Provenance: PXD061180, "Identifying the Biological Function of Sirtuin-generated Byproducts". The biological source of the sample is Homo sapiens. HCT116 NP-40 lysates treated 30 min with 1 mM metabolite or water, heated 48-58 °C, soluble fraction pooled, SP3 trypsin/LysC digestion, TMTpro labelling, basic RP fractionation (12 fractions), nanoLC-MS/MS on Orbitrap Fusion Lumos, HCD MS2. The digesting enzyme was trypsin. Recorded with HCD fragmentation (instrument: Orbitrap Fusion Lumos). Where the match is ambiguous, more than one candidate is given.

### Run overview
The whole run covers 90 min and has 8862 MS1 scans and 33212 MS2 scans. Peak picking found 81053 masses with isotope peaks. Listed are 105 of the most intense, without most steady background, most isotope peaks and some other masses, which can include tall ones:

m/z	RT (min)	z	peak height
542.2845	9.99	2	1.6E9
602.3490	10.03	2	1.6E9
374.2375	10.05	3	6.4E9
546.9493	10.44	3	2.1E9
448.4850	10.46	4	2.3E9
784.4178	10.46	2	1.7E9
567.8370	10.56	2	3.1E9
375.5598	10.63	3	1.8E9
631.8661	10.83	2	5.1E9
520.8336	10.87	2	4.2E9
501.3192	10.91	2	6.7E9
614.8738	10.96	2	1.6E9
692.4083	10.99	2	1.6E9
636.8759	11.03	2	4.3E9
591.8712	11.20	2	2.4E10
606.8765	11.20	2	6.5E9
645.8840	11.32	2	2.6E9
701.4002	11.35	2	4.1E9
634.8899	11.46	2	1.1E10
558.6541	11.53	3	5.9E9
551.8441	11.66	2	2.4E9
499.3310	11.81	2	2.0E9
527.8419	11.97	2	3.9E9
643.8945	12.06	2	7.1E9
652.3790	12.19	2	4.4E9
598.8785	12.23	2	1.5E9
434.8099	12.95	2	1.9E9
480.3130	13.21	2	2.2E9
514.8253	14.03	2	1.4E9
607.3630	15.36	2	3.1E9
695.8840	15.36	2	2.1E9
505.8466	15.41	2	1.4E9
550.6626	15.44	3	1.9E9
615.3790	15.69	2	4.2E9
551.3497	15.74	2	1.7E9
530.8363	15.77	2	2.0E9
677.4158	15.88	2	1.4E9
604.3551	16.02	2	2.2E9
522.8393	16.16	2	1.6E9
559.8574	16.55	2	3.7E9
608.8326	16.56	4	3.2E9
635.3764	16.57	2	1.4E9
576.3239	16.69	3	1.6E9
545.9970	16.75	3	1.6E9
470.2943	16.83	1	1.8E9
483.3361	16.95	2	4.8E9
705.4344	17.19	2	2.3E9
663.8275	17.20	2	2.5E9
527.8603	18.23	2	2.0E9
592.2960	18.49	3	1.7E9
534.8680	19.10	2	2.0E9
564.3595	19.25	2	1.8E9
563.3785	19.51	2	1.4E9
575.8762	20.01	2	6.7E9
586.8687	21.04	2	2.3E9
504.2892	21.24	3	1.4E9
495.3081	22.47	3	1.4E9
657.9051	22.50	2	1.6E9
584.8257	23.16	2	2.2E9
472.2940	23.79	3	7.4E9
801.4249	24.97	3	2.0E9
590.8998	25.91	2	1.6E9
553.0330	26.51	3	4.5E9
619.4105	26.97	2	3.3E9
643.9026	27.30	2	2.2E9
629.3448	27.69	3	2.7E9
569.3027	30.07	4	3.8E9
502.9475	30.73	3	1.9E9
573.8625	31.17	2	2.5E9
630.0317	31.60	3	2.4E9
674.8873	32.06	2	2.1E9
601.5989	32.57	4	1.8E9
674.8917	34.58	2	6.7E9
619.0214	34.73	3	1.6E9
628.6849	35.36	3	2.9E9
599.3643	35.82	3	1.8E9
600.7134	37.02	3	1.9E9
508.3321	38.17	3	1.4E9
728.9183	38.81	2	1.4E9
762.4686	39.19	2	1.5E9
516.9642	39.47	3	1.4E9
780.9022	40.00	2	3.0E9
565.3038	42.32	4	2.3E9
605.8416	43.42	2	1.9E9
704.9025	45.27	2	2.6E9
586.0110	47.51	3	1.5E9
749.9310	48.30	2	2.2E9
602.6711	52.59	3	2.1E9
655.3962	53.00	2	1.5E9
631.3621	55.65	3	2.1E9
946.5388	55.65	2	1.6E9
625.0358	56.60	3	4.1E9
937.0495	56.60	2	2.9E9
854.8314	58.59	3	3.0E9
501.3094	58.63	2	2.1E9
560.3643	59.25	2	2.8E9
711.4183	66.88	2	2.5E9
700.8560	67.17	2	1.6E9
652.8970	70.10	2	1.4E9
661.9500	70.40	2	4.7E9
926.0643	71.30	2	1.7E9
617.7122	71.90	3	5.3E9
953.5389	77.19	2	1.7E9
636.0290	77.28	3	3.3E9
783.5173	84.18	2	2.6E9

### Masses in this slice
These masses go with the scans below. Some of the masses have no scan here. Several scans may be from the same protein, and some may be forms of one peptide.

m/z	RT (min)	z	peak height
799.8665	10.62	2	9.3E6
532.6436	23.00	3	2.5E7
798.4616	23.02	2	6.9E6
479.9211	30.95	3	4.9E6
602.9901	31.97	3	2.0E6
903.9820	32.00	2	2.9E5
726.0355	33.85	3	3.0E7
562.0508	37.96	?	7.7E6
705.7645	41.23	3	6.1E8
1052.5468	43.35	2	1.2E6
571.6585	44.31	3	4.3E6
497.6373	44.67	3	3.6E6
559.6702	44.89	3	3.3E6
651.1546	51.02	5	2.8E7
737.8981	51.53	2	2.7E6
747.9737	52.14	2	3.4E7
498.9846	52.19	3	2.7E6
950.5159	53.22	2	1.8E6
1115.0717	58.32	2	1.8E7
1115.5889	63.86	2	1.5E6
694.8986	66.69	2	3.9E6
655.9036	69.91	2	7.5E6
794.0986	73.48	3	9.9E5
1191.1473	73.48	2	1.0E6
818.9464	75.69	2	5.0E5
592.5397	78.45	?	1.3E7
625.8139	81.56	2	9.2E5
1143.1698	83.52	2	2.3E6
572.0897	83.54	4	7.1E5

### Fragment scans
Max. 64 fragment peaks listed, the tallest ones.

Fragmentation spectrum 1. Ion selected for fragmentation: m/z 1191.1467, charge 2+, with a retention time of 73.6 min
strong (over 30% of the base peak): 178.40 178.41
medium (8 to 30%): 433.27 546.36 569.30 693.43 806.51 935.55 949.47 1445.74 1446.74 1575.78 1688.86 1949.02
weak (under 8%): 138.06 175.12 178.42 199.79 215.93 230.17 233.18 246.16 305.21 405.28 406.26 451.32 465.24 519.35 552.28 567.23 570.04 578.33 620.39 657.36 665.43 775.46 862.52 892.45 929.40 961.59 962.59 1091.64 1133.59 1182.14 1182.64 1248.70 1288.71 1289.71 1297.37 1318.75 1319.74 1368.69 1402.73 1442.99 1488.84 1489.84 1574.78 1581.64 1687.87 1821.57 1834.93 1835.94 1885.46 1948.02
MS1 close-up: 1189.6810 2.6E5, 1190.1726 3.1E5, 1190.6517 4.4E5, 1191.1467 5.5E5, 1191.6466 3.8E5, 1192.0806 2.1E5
Interpreted peaks:
  175.12 y1
  246.16 y2
  569.30 y5
  892.45 y8
  949.47 y9
  1133.59 y11
  1445.74 y14
  1574.78 y15
  1687.87 y16
  1834.93 y17
  1948.02 y18
  433.27 b1
  546.36 b2
  693.43 b3
  806.51 b4
  935.55 b5
  1488.84 b11
  552.28 y5-NH3
  405.28 a1
  665.43 a3
  305.21 cleaved tag
  1446.74 y14 isotope
  1489.84 b11 isotope
  1575.78 y15 isotope
  1688.86 y16 isotope
  1835.94 y17 isotope
  1949.02 y18 isotope
Best candidate: [TMTpro]-QLFLEPSQALGPPEPPEAR at M+1
Certainty: 99%

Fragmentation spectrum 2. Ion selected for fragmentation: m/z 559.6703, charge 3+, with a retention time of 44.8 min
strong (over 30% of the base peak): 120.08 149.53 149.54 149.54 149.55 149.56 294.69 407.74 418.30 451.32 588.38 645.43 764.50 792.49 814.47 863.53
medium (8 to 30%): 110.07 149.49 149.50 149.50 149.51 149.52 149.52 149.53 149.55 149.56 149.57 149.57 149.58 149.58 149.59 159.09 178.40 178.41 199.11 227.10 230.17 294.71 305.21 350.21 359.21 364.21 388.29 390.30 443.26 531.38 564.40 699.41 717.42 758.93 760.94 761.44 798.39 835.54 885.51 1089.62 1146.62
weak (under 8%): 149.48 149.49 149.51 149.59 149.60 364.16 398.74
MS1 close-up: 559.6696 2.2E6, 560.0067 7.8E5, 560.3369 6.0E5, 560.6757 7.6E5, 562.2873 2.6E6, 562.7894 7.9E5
Interpreted peaks:
  451.32 y1
  588.38 y2
  294.69 y2++
  717.42 y3
  359.21 y3++
  814.47 y4
  407.74 y4++
  885.51 y5
  443.26 y5++
  1146.62 y8
  418.30 b1
  531.38 b2
  645.43 b4
  792.49 b5
  863.53 b6
  1089.62 b8
  699.41 y3-H2O
  350.21 y3-H2O++
  398.74 y4-H2O++
  390.30 a1
  764.50 a5
  835.54 a6
  199.11 int(PE-CO)
  227.10 int(PE)
  364.16 int(PEH)
  110.07 H immonium
  120.08 F immonium
  305.21 cleaved tag
Best candidate: [TMTpro]-ILGGFAPEHK[TMTpro]
Certainty: 99%

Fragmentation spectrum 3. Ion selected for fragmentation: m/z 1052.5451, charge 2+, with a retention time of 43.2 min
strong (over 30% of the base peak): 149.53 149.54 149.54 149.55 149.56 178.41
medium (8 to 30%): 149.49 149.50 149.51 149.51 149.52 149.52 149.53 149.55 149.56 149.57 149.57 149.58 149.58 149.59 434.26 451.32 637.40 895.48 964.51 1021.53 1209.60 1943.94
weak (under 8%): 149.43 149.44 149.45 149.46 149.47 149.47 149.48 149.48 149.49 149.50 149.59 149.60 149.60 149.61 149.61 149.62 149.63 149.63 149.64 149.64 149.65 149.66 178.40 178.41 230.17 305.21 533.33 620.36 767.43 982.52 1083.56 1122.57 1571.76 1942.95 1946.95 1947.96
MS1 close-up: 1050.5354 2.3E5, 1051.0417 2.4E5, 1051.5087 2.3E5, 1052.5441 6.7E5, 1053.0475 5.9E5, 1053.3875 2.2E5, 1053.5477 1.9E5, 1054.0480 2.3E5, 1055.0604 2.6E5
Interpreted peaks:
  451.32 y1
  637.40 y2
  964.51 y5
  1021.53 y6
  1122.57 y7
  1209.60 y8
  1571.76 y11
  434.26 b1
  533.33 b2
  620.36 b3
  767.43 b4
  895.48 b5
  982.52 b6
  1083.56 b7
  305.21 cleaved tag
Best candidate: [TMTpro]-EVSFQSTGE[Dehydrated]SEWK[TMTpro]
Certainty: 15%
Other candidates: [TMTpro]-EVSFQSTGESE[Dehydrated]WK[TMTpro] (15%); [TMTpro]-EVSFQSTGES[Dehydrated]EWK[TMTpro] (10%)

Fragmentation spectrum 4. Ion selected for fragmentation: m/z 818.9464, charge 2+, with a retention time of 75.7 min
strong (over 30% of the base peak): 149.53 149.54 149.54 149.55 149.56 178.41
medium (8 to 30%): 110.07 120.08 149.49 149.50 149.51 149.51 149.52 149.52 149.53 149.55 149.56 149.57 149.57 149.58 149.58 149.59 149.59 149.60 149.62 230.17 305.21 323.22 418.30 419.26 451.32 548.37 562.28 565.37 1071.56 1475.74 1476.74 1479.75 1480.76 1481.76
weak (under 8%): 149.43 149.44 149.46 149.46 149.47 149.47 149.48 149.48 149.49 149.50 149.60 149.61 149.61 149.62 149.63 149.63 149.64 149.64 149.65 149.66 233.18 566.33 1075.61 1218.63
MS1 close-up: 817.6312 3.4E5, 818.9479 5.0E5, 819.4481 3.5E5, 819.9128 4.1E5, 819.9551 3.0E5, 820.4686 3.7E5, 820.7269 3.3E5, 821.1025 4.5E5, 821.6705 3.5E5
Interpreted peaks:
  562.28 y5
  1071.56 y10
  1218.63 y11
  419.26 b1
  566.33 b2
  1075.61 b7
  120.08 F immonium
  305.21 cleaved tag
Best candidate: [TMTpro]-NFPLALDLGC[Carbamidomethyl]GR
Certainty: 90%

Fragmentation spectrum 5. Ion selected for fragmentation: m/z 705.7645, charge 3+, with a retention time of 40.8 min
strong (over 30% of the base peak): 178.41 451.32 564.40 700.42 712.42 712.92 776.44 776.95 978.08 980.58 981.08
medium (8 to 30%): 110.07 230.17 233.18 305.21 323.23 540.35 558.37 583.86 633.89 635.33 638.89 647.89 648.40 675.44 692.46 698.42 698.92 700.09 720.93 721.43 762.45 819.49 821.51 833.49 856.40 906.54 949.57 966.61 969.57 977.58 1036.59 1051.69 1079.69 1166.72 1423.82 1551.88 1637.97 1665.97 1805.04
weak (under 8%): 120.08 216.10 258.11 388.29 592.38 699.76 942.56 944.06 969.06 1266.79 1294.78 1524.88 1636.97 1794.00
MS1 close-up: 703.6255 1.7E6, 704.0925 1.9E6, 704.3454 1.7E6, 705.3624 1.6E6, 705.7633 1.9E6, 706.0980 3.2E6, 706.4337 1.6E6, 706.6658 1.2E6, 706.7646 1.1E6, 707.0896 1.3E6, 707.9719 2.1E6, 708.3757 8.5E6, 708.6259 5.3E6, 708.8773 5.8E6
Interpreted peaks:
  451.32 y1
  564.40 y2
  692.46 y3
  821.51 y4
  949.57 y5
  1036.59 y6
  558.37 b2
  966.61 b6
  1079.69 b7
  540.35 b7++
  1166.72 b8
  583.86 b8++
  1294.78 b9
  647.89 b9++
  1423.82 b10
  712.42 b10++
  1551.88 b11
  776.44 b11++
  675.44 y3-NH3
  638.89 b9-H2O++
  1051.69 a7
  1266.79 a9
  699.76 p-H2O+++
  700.09 p-NH3+++
  305.21 cleaved tag
  648.40 b9++ isotope
  700.42 p-NH3+++ isotope
  712.92 b10++ isotope
  776.95 b11++ isotope
Best candidate: [TMTpro]-PRPPTLLSQEQIK[TMTpro]
Certainty: 99%

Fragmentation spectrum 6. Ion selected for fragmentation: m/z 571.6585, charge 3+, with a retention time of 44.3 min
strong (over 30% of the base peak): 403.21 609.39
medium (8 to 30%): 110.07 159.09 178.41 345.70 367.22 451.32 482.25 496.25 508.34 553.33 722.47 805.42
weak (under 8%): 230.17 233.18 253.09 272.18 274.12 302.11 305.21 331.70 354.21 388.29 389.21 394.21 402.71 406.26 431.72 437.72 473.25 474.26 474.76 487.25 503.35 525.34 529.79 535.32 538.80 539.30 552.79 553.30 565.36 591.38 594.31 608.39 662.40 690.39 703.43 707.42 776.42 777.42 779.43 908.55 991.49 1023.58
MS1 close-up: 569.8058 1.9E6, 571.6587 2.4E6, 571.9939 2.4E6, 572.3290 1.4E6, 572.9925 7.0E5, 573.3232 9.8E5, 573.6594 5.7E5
Interpreted peaks:
  451.32 y1
  508.34 y2
  609.39 y3
  722.47 y4
  908.55 y5
  1023.58 y6
  406.26 b1
  553.33 b2
  690.39 b3
  345.70 b3++
  805.42 b4
  403.21 b4++
  991.49 b5
  496.25 b5++
  552.79 b6++
  591.38 y3-H2O
  535.32 b2-H2O
  394.21 b4-H2O++
  487.25 b5-H2O++
  594.31 b7-H2O++
  525.34 a2
  662.40 a3
  253.09 int(HD)
  274.12 int(DW-CO)
  302.11 int(DW)
  110.07 H immonium
  159.09 W immonium
  305.21 cleaved tag
  553.30 b6++ isotope
Best candidate: [TMTpro]-TFHDWITGK[TMTpro]
Certainty: 99%

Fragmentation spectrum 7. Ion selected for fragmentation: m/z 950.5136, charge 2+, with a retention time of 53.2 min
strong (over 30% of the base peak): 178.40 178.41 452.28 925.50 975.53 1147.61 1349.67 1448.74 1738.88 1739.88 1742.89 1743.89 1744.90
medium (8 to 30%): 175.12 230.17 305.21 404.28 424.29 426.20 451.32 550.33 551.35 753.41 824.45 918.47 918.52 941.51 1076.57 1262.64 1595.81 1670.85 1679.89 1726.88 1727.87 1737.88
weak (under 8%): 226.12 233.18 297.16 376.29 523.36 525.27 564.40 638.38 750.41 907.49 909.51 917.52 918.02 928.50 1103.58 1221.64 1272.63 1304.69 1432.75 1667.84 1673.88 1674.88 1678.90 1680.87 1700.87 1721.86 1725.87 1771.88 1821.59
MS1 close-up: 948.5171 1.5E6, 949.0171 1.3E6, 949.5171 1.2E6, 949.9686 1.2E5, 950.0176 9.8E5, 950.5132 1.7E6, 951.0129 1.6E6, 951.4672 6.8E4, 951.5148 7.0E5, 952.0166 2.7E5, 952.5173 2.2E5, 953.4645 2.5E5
Interpreted peaks:
  175.12 y1
  550.33 y4
  750.41 y6
  975.53 y8
  1076.57 y9
  1147.61 y10
  1262.64 y11
  1349.67 y12
  1448.74 y13
  452.28 b1
  551.35 b2
  638.38 b3
  753.41 b4
  824.45 b5
  925.50 b6
  1221.64 b9
  907.49 b6-H2O
  1595.81 b12-NH3
  424.29 a1
  523.36 a2
  941.51 p-H2O++
  226.12 int(PQ)
  297.16 int(PQA)
  426.20 int(PQAE)
  525.27 int(PQAEV)
  305.21 cleaved tag
Best candidate: [TMTpro]-FVSDATPQAEVYLR
Certainty: 99%

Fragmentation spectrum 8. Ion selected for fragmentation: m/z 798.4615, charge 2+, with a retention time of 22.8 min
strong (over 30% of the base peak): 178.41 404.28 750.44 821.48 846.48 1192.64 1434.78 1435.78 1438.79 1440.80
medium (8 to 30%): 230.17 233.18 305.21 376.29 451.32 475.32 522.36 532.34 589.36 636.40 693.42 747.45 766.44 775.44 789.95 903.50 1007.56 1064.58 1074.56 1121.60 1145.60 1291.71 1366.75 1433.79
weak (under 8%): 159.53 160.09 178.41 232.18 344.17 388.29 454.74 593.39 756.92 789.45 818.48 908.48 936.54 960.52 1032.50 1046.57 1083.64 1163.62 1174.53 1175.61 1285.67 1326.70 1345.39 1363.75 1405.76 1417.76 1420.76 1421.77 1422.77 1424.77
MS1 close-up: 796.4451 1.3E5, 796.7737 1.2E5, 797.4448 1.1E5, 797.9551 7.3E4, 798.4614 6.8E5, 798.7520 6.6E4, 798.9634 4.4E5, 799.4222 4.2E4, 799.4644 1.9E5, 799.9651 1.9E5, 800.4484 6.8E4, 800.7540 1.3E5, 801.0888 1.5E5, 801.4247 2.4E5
Interpreted peaks:
  451.32 y1
  522.36 y2
  636.40 y3
  693.42 y4
  750.44 y5
  821.48 y6
  1007.56 y7
  1064.58 y8
  1121.60 y9
  1192.64 y10
  404.28 b1
  475.32 b2
  532.34 b3
  589.36 b4
  775.44 b5
  846.48 b6
  903.50 b7
  960.52 b8
  1074.56 b9
  1145.60 b10
  1175.61 y10-NH3
  376.29 a1
  747.45 a5
  818.48 a6
  1046.57 a9
  789.45 p-H2O++
  789.95 p-NH3++
  305.21 cleaved tag
Best candidate: [TMTpro]-VAGGWAGGNAK[TMTpro]
Certainty: 99%

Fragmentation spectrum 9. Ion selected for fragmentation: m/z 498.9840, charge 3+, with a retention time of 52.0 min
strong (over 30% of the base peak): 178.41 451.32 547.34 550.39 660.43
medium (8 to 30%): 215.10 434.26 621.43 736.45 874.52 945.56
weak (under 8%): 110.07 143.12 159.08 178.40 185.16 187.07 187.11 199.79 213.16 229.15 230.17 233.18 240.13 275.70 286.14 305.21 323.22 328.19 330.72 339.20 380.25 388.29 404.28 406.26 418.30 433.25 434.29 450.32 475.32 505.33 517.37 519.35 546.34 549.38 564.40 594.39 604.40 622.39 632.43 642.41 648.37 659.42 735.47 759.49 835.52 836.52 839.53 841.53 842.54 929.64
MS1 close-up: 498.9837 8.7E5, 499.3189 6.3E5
Interpreted peaks:
  451.32 y1
  550.39 y2
  275.70 y2++
  621.43 y3
  736.45 y4
  835.52 y5
  434.26 b1
  547.34 b2
  660.43 b3
  759.49 b4
  874.52 b5
  945.56 b6
  434.29 y1-NH3
  604.40 y3-NH3
  642.41 b3-H2O
  406.26 a1
  519.35 a2
  632.43 a3
  159.08 int(DA-CO)
  185.16 int(IV-CO)
  187.07 int(DA)
  187.11 int(VD-CO)
  213.16 int(IV)
  215.10 int(VD)
  286.14 int(VDA)
  328.19 int(IVD)
  305.21 cleaved tag
Best candidate: [TMTpro]-EIIVDAVK[TMTpro]
Certainty: 99%

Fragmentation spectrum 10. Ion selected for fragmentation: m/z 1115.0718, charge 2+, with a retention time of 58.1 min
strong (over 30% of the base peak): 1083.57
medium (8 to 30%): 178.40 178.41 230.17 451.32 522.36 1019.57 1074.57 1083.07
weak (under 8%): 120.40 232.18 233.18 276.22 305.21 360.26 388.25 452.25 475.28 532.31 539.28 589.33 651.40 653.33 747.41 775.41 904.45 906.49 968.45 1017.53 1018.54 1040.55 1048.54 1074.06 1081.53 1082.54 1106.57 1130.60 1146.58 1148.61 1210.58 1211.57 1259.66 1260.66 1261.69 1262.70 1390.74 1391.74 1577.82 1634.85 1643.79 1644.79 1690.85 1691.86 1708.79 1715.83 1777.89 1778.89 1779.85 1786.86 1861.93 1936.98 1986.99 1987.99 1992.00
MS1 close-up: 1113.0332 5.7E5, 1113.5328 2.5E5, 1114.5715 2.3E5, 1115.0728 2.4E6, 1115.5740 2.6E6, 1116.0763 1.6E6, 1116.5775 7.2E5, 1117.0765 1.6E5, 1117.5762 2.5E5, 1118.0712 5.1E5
Interpreted peaks:
  451.32 y1
  522.36 y2
  651.40 y3
  906.49 y6
  1019.57 y7
  1148.61 y8
  1261.69 y9
  1390.74 y10
  1690.85 y13
  1777.89 y14
  452.25 b1
  539.28 b2
  653.33 b4
  968.45 b6
  1081.53 b7
  1210.58 b8
  1130.60 y8-H2O
  475.28 b2-CH4SO
  532.31 b3-CH4SO
  589.33 b4-CH4SO
  775.41 b5-CH4SO
  904.45 b6-CH4SO
  1017.53 b7-CH4SO
  1146.58 b8-CH4SO
  1259.66 b9-CH4SO
  1643.79 b13-CH4SO
  1083.07 p-CH4SO++
  1106.57 p-NH3++
  305.21 cleaved tag
  1018.54 b7-CH4SO isotope
  1082.54 b7 isotope
  1211.57 b8 isotope
  1260.66 b9-CH4SO isotope
  1262.70 y9 isotope
  1391.74 y10 isotope
Best candidate: [TMTpro]-M[Oxidation]SGGWELELN[Ammonia-loss]GTEAK[TMTpro]
Certainty: 70%

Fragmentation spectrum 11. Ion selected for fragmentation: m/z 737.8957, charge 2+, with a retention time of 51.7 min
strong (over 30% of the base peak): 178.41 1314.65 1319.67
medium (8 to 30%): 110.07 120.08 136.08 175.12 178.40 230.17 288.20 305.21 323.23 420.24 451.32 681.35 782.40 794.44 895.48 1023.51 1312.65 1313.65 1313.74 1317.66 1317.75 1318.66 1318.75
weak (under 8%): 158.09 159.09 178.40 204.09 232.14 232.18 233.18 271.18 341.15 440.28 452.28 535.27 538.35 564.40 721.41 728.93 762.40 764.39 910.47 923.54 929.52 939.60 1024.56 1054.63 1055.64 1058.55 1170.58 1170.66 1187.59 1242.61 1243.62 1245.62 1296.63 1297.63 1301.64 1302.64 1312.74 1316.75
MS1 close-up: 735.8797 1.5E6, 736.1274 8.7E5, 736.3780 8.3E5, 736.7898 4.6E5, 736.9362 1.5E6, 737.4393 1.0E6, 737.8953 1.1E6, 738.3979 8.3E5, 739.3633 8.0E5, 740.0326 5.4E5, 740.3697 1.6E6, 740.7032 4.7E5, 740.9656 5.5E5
Interpreted peaks:
  175.12 y1
  288.20 y2
  794.44 y6
  1023.51 y9
  452.28 b1
  681.35 b4
  782.40 b5
  895.48 b6
  1058.55 b7
  1187.59 b8
  158.09 y1-NH3
  271.18 y2-NH3
  764.39 b5-H2O
  120.08 F immonium
  136.08 Y immonium
  305.21 cleaved tag
Best candidate: [TMTpro]-FGGDTLYELR
Certainty: 99%

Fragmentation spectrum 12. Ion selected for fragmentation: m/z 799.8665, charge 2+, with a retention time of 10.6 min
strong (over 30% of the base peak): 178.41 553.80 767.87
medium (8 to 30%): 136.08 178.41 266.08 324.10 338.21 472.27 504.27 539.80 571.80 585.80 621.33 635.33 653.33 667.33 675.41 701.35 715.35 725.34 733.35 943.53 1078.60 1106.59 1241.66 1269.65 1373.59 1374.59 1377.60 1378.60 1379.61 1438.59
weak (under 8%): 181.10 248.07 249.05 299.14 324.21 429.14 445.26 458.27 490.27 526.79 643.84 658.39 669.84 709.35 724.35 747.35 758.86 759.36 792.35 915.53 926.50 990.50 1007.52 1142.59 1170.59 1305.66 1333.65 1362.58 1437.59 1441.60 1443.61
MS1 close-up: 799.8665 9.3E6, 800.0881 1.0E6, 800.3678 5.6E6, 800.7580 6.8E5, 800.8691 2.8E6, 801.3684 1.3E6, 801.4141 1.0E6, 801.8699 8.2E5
Interpreted peaks:
  266.08 y2
  429.14 y3
  675.41 b3
  1007.52 b6
  504.27 b6++
  1170.59 b7
  585.80 b7++
  1333.65 b8
  667.33 b8++
  747.35 b9++
  248.07 y2-H2O
  658.39 b3-NH3
  943.53 b6-CH4SO
  990.50 b6-NH3
  1106.59 b7-CH4SO
  1269.65 b8-CH4SO
  1142.59 a7
  1305.66 a8
  767.87 p-CH4SO++
  136.08 Y immonium
Best candidate: [TMTpro]-RVDGM[Oxidation]QYYC[Carbamidomethyl]S
Certainty: 99%

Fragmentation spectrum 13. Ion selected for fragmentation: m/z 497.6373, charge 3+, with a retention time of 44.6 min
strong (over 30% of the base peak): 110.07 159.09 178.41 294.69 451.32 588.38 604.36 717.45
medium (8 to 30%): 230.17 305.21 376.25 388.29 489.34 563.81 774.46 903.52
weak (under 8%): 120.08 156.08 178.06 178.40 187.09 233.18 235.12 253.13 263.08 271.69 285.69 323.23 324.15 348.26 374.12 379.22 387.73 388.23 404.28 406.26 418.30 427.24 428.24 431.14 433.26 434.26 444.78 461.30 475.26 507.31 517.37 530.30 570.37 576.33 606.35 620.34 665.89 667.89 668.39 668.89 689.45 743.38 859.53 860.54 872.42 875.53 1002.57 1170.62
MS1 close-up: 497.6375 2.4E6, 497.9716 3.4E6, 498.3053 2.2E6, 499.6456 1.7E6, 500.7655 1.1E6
Interpreted peaks:
  451.32 y1
  588.38 y2
  294.69 y2++
  774.46 y3
  387.73 y3++
  1002.57 y5
  376.25 b1
  489.34 b2
  604.36 b3
  717.45 b4
  903.52 b5
  570.37 y2-H2O
  379.22 y3-NH3++
  348.26 a1
  689.45 a4
  875.53 a5
  324.15 int(WH)
  110.07 H immonium
  159.09 W immonium
  305.21 cleaved tag
Best candidate: [TMTpro]-AIDLWHK[TMTpro]
Certainty: 99%

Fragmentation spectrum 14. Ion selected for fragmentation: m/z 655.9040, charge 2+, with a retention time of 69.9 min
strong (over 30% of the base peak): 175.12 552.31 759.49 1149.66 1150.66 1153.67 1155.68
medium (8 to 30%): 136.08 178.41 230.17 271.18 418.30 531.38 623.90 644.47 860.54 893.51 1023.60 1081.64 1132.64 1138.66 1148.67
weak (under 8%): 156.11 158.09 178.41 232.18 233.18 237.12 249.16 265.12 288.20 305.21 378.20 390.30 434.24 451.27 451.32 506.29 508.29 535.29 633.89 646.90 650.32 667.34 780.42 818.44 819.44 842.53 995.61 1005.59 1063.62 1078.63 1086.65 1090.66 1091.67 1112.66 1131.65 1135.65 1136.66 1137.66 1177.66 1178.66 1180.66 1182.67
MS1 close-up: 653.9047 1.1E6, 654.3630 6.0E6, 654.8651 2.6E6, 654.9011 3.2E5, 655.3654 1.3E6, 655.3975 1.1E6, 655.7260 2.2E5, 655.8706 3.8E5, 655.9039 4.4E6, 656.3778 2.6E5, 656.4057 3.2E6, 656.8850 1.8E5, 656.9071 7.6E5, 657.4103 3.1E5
Interpreted peaks:
  175.12 y1
  288.20 y2
  451.27 y3
  552.31 y4
  667.34 y5
  780.42 y6
  893.51 y7
  418.30 b1
  531.38 b2
  644.47 b3
  759.49 b4
  860.54 b5
  1023.60 b6
  158.09 y1-NH3
  271.18 y2-NH3
  434.24 y3-NH3
  535.29 y4-NH3
  650.32 y5-NH3
  842.53 b5-H2O
  1005.59 b6-H2O
  390.30 a1
  995.61 a6
  646.90 p-H2O++
  237.12 int(TY-CO)
  265.12 int(TY)
  378.20 int(TYI)
  136.08 Y immonium
  305.21 cleaved tag
Best candidate: [TMTpro]-LLIDTYIR
Certainty: 99%

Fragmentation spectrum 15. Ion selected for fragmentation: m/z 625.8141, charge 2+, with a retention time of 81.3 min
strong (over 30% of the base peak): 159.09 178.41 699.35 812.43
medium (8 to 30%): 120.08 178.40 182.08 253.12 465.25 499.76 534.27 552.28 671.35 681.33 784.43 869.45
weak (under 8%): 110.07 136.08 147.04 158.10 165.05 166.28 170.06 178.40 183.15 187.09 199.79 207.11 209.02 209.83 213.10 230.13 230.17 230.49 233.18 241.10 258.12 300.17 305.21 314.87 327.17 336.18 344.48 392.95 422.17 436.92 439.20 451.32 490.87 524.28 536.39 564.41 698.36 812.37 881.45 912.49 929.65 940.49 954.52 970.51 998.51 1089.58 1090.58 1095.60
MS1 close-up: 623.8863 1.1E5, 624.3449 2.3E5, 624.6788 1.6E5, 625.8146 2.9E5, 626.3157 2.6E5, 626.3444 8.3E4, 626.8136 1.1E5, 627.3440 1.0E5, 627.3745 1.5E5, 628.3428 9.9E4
Interpreted peaks:
  182.08 y1
  253.12 y2
  439.20 y3
  465.25 b1
  552.28 b2
  699.35 b3
  812.43 b4
  998.51 b5
  534.27 b2-H2O
  681.33 b3-H2O
  524.28 a2
  671.35 a3
  784.43 a4
  970.51 a5
  230.13 int(WA-CO)
  258.12 int(WA)
  300.17 int(LW)
  120.08 F immonium
  136.08 Y immonium
  159.09 W immonium
  305.21 cleaved tag
Best candidate: [TMTpro]-C[Carbamidomethyl]SFLWAY
Certainty: 95%

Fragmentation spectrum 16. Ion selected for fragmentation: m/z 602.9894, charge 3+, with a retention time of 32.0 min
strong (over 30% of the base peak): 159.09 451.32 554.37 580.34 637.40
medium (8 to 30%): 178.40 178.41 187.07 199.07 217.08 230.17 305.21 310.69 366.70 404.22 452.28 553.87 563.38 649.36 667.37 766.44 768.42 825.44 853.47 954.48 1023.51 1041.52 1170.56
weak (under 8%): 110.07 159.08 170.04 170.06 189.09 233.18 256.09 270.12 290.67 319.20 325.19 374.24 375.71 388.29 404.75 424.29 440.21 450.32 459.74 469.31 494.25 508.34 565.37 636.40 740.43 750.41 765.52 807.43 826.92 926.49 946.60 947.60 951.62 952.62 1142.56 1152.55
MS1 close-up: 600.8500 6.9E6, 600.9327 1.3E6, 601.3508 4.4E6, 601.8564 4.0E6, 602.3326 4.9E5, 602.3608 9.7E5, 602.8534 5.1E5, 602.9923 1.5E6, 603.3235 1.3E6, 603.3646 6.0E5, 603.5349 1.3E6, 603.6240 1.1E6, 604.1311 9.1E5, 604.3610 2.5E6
Interpreted peaks:
  451.32 y1
  637.40 y2
  319.20 y2++
  766.44 y3
  853.47 y4
  452.28 b1
  580.34 b2
  667.37 b3
  768.42 b4
  825.44 b5
  954.48 b6
  1041.52 b7
  1170.56 b8
  310.69 y2-NH3++
  649.36 b3-H2O
  750.41 b4-H2O
  807.43 b5-H2O
  1023.51 b7-H2O
  1152.55 b8-H2O
  424.29 a1
  740.43 a4
  926.49 a6
  1142.56 a8
  159.08 int(TG)
  187.07 int(GE)
  189.09 int(ST)
  199.07 int(ES-H2O)
  217.08 int(ES)
  159.09 W immonium
  305.21 cleaved tag
Best candidate: [TMTpro]-FQSTGESEWK[TMTpro]
Certainty: 99%

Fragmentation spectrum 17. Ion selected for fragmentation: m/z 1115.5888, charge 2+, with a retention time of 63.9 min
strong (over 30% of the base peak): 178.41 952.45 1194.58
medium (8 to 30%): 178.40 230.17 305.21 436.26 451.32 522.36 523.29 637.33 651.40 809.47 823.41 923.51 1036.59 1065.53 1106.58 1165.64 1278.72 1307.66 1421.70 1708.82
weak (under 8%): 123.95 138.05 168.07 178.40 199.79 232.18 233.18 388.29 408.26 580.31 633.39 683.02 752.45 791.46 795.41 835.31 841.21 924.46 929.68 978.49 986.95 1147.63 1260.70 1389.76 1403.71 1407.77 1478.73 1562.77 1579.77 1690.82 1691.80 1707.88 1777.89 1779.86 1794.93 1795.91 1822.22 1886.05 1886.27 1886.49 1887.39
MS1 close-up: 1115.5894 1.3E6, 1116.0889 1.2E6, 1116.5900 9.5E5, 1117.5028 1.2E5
Interpreted peaks:
  451.32 y1
  522.36 y2
  651.40 y3
  752.45 y4
  809.47 y5
  923.51 y6
  1036.59 y7
  1165.64 y8
  1278.72 y9
  1407.77 y10
  1707.88 y13
  1794.93 y14
  436.26 b1
  523.29 b2
  580.31 b3
  637.33 b4
  823.41 b5
  952.45 b6
  1065.53 b7
  1194.58 b8
  1307.66 b9
  1421.70 b10
  1478.73 b11
  1579.77 b12
  1708.82 b13
  1779.86 b14
  633.39 y3-H2O
  791.46 y5-H2O
  1147.63 y8-H2O
  1260.70 y9-H2O
  1389.76 y10-H2O
  1777.89 y14-NH3
  1691.80 b13-NH3
  408.26 a1
  795.41 a5
  924.46 a6
  1106.58 p-H2O++
  305.21 cleaved tag
Best candidate: [TMTpro]-MSGGWELELNGTEAK[TMTpro]
Certainty: 99%

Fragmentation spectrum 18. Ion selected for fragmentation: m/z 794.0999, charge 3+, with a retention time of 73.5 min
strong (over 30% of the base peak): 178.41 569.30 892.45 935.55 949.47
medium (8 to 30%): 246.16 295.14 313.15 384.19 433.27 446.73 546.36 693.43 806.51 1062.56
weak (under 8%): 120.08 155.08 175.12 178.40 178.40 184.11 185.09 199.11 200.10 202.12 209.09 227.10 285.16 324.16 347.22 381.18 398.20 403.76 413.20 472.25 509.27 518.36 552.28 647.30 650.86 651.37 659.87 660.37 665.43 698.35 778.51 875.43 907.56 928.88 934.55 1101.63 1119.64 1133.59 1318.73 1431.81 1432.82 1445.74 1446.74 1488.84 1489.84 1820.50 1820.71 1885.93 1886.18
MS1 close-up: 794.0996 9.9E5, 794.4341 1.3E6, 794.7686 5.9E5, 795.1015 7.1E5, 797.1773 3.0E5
Interpreted peaks:
  175.12 y1
  246.16 y2
  472.25 y4
  569.30 y5
  285.16 y5++
  698.35 y6
  398.20 y7++
  892.45 y8
  446.73 y8++
  949.47 y9
  1062.56 y10
  1133.59 y11
  1445.74 y14
  433.27 b1
  546.36 b2
  693.43 b3
  806.51 b4
  935.55 b5
  1119.64 b7
  1318.73 b9
  1431.81 b10
  1488.84 b11
  552.28 y5-NH3
  875.43 y8-NH3
  1101.63 b7-H2O
  518.36 a2
  665.43 a3
  778.51 a4
  907.56 a5
  155.08 int(GP)
  185.09 int(PS)
  199.11 int(EP-CO)
  200.10 int(QA)
  209.09 int(EP-H2O)
  227.10 int(EP)
  295.14 int(PSQ-H2O)
  313.15 int(PSQ)
  324.16 int(PPE)
  381.18 int(GPPE)
  384.19 int(PSQA)
  647.30 int(PPEPPE)
  120.08 F immonium
  1432.82 b10 isotope
  1446.74 y14 isotope
  1489.84 b11 isotope
Best candidate: [TMTpro]-QLFLEPSQALGPPEPPEAR
Certainty: 99%

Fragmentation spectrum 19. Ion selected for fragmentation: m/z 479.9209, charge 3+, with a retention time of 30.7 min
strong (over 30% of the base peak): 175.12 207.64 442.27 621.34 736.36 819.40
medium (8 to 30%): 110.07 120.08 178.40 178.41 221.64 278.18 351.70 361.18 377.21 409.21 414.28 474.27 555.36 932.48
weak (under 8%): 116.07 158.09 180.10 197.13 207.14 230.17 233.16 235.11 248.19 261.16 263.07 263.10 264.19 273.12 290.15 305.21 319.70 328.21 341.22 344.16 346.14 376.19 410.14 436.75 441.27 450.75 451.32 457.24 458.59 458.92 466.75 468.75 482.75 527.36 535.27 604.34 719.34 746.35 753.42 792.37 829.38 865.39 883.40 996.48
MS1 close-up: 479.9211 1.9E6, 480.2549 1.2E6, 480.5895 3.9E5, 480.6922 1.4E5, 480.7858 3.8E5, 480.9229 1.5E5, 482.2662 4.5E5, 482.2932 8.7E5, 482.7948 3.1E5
Interpreted peaks:
  175.12 y1
  290.15 y2
  361.18 y3
  474.27 y4
  621.34 y5
  736.36 y6
  883.40 y7
  996.48 y8
  442.27 b1
  221.64 b1++
  555.36 b2
  278.18 b2++
  351.70 b3++
  409.21 b4++
  482.75 b5++
  158.09 y1-NH3
  273.12 y2-NH3
  344.16 y3-NH3
  457.24 y4-NH3
  719.34 y6-NH3
  819.40 y7-CH4SO
  865.39 y7-H2O
  932.48 y8-CH4SO
  753.42 b4-CH4SO
  414.28 a1
  527.36 a2
  458.59 p-CH4SO+++
  233.16 int(FL-CO)
  235.11 int(DF-CO)
  261.16 int(FL)
  263.07 int(M[Oxidation]D)
  263.10 int(DF)
  376.19 int(DFL)
  410.14 int(M[Oxidation]DF)
  110.07 H immonium
  120.08 F immonium
  305.21 cleaved tag
  458.92 p-CH4SO+++ isotope
Best candidate: [TMTpro]-HLM[Oxidation]DFLADR
Certainty: 99%

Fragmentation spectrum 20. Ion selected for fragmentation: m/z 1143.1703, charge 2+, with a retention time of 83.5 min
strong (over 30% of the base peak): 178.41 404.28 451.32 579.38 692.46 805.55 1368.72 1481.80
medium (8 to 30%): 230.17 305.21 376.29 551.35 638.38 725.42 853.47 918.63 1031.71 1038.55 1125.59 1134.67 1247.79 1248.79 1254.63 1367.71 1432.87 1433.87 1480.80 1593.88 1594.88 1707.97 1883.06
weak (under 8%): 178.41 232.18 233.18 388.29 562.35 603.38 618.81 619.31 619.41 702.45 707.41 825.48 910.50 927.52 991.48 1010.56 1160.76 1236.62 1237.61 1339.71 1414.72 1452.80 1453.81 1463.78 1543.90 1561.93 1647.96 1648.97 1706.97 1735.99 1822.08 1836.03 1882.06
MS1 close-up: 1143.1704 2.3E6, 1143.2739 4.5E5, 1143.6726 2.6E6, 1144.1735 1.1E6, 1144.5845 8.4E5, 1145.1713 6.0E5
Interpreted peaks:
  451.32 y1
  579.38 y2
  692.46 y3
  805.55 y4
  918.63 y5
  1031.71 y6
  1160.76 y7
  1247.79 y8
  1432.87 y10
  1647.96 y12
  1882.06 y14
  404.28 b1
  551.35 b2
  638.38 b3
  725.42 b4
  853.47 b5
  910.50 b6
  1038.55 b7
  1125.59 b8
  1254.63 b9
  1367.71 b10
  1480.80 b11
  1593.88 b12
  1706.97 b13
  562.35 y2-NH3
  1543.90 y11-NH3
  707.41 b4-H2O
  1236.62 b9-H2O
  1237.61 b9-NH3
  1463.78 b11-NH3
  376.29 a1
  825.48 a5
  1010.56 a7
  1339.71 a10
  1452.80 a11
  1134.67 p-NH3++
  305.21 cleaved tag
  1248.79 y8 isotope
  1368.72 b10 isotope
  1433.87 y10 isotope
  1453.81 a11 isotope
  1481.80 b11 isotope
  1594.88 b12 isotope
  1648.97 y12 isotope
  1707.97 b13 isotope
Best candidate: [TMTpro]-VFSSQGQSELILLQK[TMTpro]
Certainty: 99%

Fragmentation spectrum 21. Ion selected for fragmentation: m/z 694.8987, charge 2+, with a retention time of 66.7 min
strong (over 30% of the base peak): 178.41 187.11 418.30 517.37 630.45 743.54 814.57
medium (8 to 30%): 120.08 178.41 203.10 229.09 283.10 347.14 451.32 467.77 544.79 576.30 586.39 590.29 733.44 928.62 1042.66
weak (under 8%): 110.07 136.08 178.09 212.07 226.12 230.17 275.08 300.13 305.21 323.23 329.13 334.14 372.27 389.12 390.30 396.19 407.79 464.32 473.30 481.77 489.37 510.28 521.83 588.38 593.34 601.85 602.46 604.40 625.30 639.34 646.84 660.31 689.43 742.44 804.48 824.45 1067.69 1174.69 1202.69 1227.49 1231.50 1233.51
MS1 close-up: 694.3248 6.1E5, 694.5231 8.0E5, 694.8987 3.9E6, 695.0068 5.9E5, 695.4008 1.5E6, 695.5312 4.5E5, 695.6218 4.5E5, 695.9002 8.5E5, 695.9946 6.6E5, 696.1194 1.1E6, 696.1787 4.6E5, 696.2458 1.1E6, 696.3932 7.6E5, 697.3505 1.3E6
Interpreted peaks:
  187.11 y2
  347.14 y3
  418.30 b1
  517.37 b2
  630.45 b3
  743.54 b4
  814.57 b5
  928.62 b6
  1042.66 b7
  1202.69 b8
  329.13 y3-H2O
  390.30 a1
  489.37 a2
  602.46 a3
  1174.69 a8
  229.09 int(NN)
  275.08 int(NC[Carbamidomethyl])
  300.13 int(ANN)
  389.12 int(NNC[Carbamidomethyl])
  305.21 cleaved tag
Best candidate: [TMTpro]-LVILANNC[Carbamidomethyl]PA
Certainty: 99%

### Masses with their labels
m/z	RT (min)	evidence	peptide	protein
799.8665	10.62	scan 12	[TMTpro]-RVDGM[Oxidation]QYYC[Carbamidomethyl]S	UBR7
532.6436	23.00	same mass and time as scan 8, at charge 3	[TMTpro]-VAGGWAGGNAK[TMTpro]	QDPR
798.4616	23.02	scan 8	[TMTpro]-VAGGWAGGNAK[TMTpro]	QDPR
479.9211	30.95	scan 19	[TMTpro]-HLM[Oxidation]DFLADR	C1QBP
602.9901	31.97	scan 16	[TMTpro]-FQSTGESEWK[TMTpro]	C1QBP
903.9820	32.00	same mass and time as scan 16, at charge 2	[TMTpro]-FQSTGESEWK[TMTpro]	C1QBP
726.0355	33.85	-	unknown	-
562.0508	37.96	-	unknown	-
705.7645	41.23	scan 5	[TMTpro]-PRPPTLLSQEQIK[TMTpro]	EIF3B
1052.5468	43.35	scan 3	[TMTpro]-EVSFQSTGE[Dehydrated]SEWK[TMTpro] (only a guess)	C1QBP, if the peptide is right
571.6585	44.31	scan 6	[TMTpro]-TFHDWITGK[TMTpro]	QDPR
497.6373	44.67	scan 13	[TMTpro]-AIDLWHK[TMTpro]	TBC1D7
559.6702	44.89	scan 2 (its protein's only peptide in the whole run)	[TMTpro]-ILGGFAPEHK[TMTpro]	TNK1 (rests on one peptide)
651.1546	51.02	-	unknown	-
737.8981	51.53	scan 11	[TMTpro]-FGGDTLYELR	NDUFAF5
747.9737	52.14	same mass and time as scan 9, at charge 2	[TMTpro]-EIIVDAVK[TMTpro]	RRM2B
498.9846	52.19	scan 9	[TMTpro]-EIIVDAVK[TMTpro]	RRM2B
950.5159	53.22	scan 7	[TMTpro]-FVSDATPQAEVYLR	TBC1D7
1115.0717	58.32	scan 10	[TMTpro]-M[Oxidation]SGGWELELN[Ammonia-loss]GTEAK[TMTpro] (uncertain)	C1QBP, if the peptide is right
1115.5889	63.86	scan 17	[TMTpro]-MSGGWELELNGTEAK[TMTpro]	C1QBP
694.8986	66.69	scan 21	[TMTpro]-LVILANNC[Carbamidomethyl]PA	RPL30
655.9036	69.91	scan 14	[TMTpro]-LLIDTYIR	RRM2B
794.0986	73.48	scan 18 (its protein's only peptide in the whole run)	[TMTpro]-QLFLEPSQALGPPEPPEAR	PTCD1 (rests on one peptide)
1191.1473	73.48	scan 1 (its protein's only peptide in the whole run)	[TMTpro]-QLFLEPSQALGPPEPPEAR at M+1	PTCD1 (rests on one peptide)
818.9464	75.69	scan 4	[TMTpro]-NFPLALDLGC[Carbamidomethyl]GR	NDUFAF5
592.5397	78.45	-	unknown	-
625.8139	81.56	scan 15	[TMTpro]-C[Carbamidomethyl]SFLWAY	UBR7
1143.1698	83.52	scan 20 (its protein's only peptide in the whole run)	[TMTpro]-VFSSQGQSELILLQK[TMTpro]	BZW2 (rests on one peptide)
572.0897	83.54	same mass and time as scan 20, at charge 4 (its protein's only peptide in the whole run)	[TMTpro]-VFSSQGQSELILLQK[TMTpro]	BZW2 (rests on one peptide)

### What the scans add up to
- Scans 4 and 11: 2 peptides of Arginine-hydroxylase NDUFAF5, mitochondrial (NDUFAF5, Q5TEU4). These scans cover residues 89-100 and 189-198 of its 345 residues.
- Scans 6 and 8: 2 peptides of Dihydropteridine reductase (QDPR, P09417). These scans cover residues 86-96 and 211-219 of its 244 residues.
- Scans 7 and 13: 2 peptides of TBC1 domain family member 7 (TBC1D7, Q9P0N9). These scans cover residues 97-110 and 278-284 of its 293 residues.
- Scans 9 and 14: 2 peptides of Ribonucleoside-diphosphate reductase subunit M2 B (RRM2B, Q7LG56). These scans cover residues 140-147 and 253-260 of its 351 residues.
- Scans 12 and 15: 2 peptides of Putative E3 ubiquitin-protein ligase UBR7 (UBR7, Q8N806). These scans cover residues 189-195 and 416-425 of its 425 residues.
- Scans 16, 17 and 19: 3 peptides of Complement component 1 Q subcomponent-binding protein, mitochondrial (C1QBP, Q07021). These scans cover residues 105-119, 211-220 and 238-246 of its 282 residues. Scans 3 and 10 may belong here too.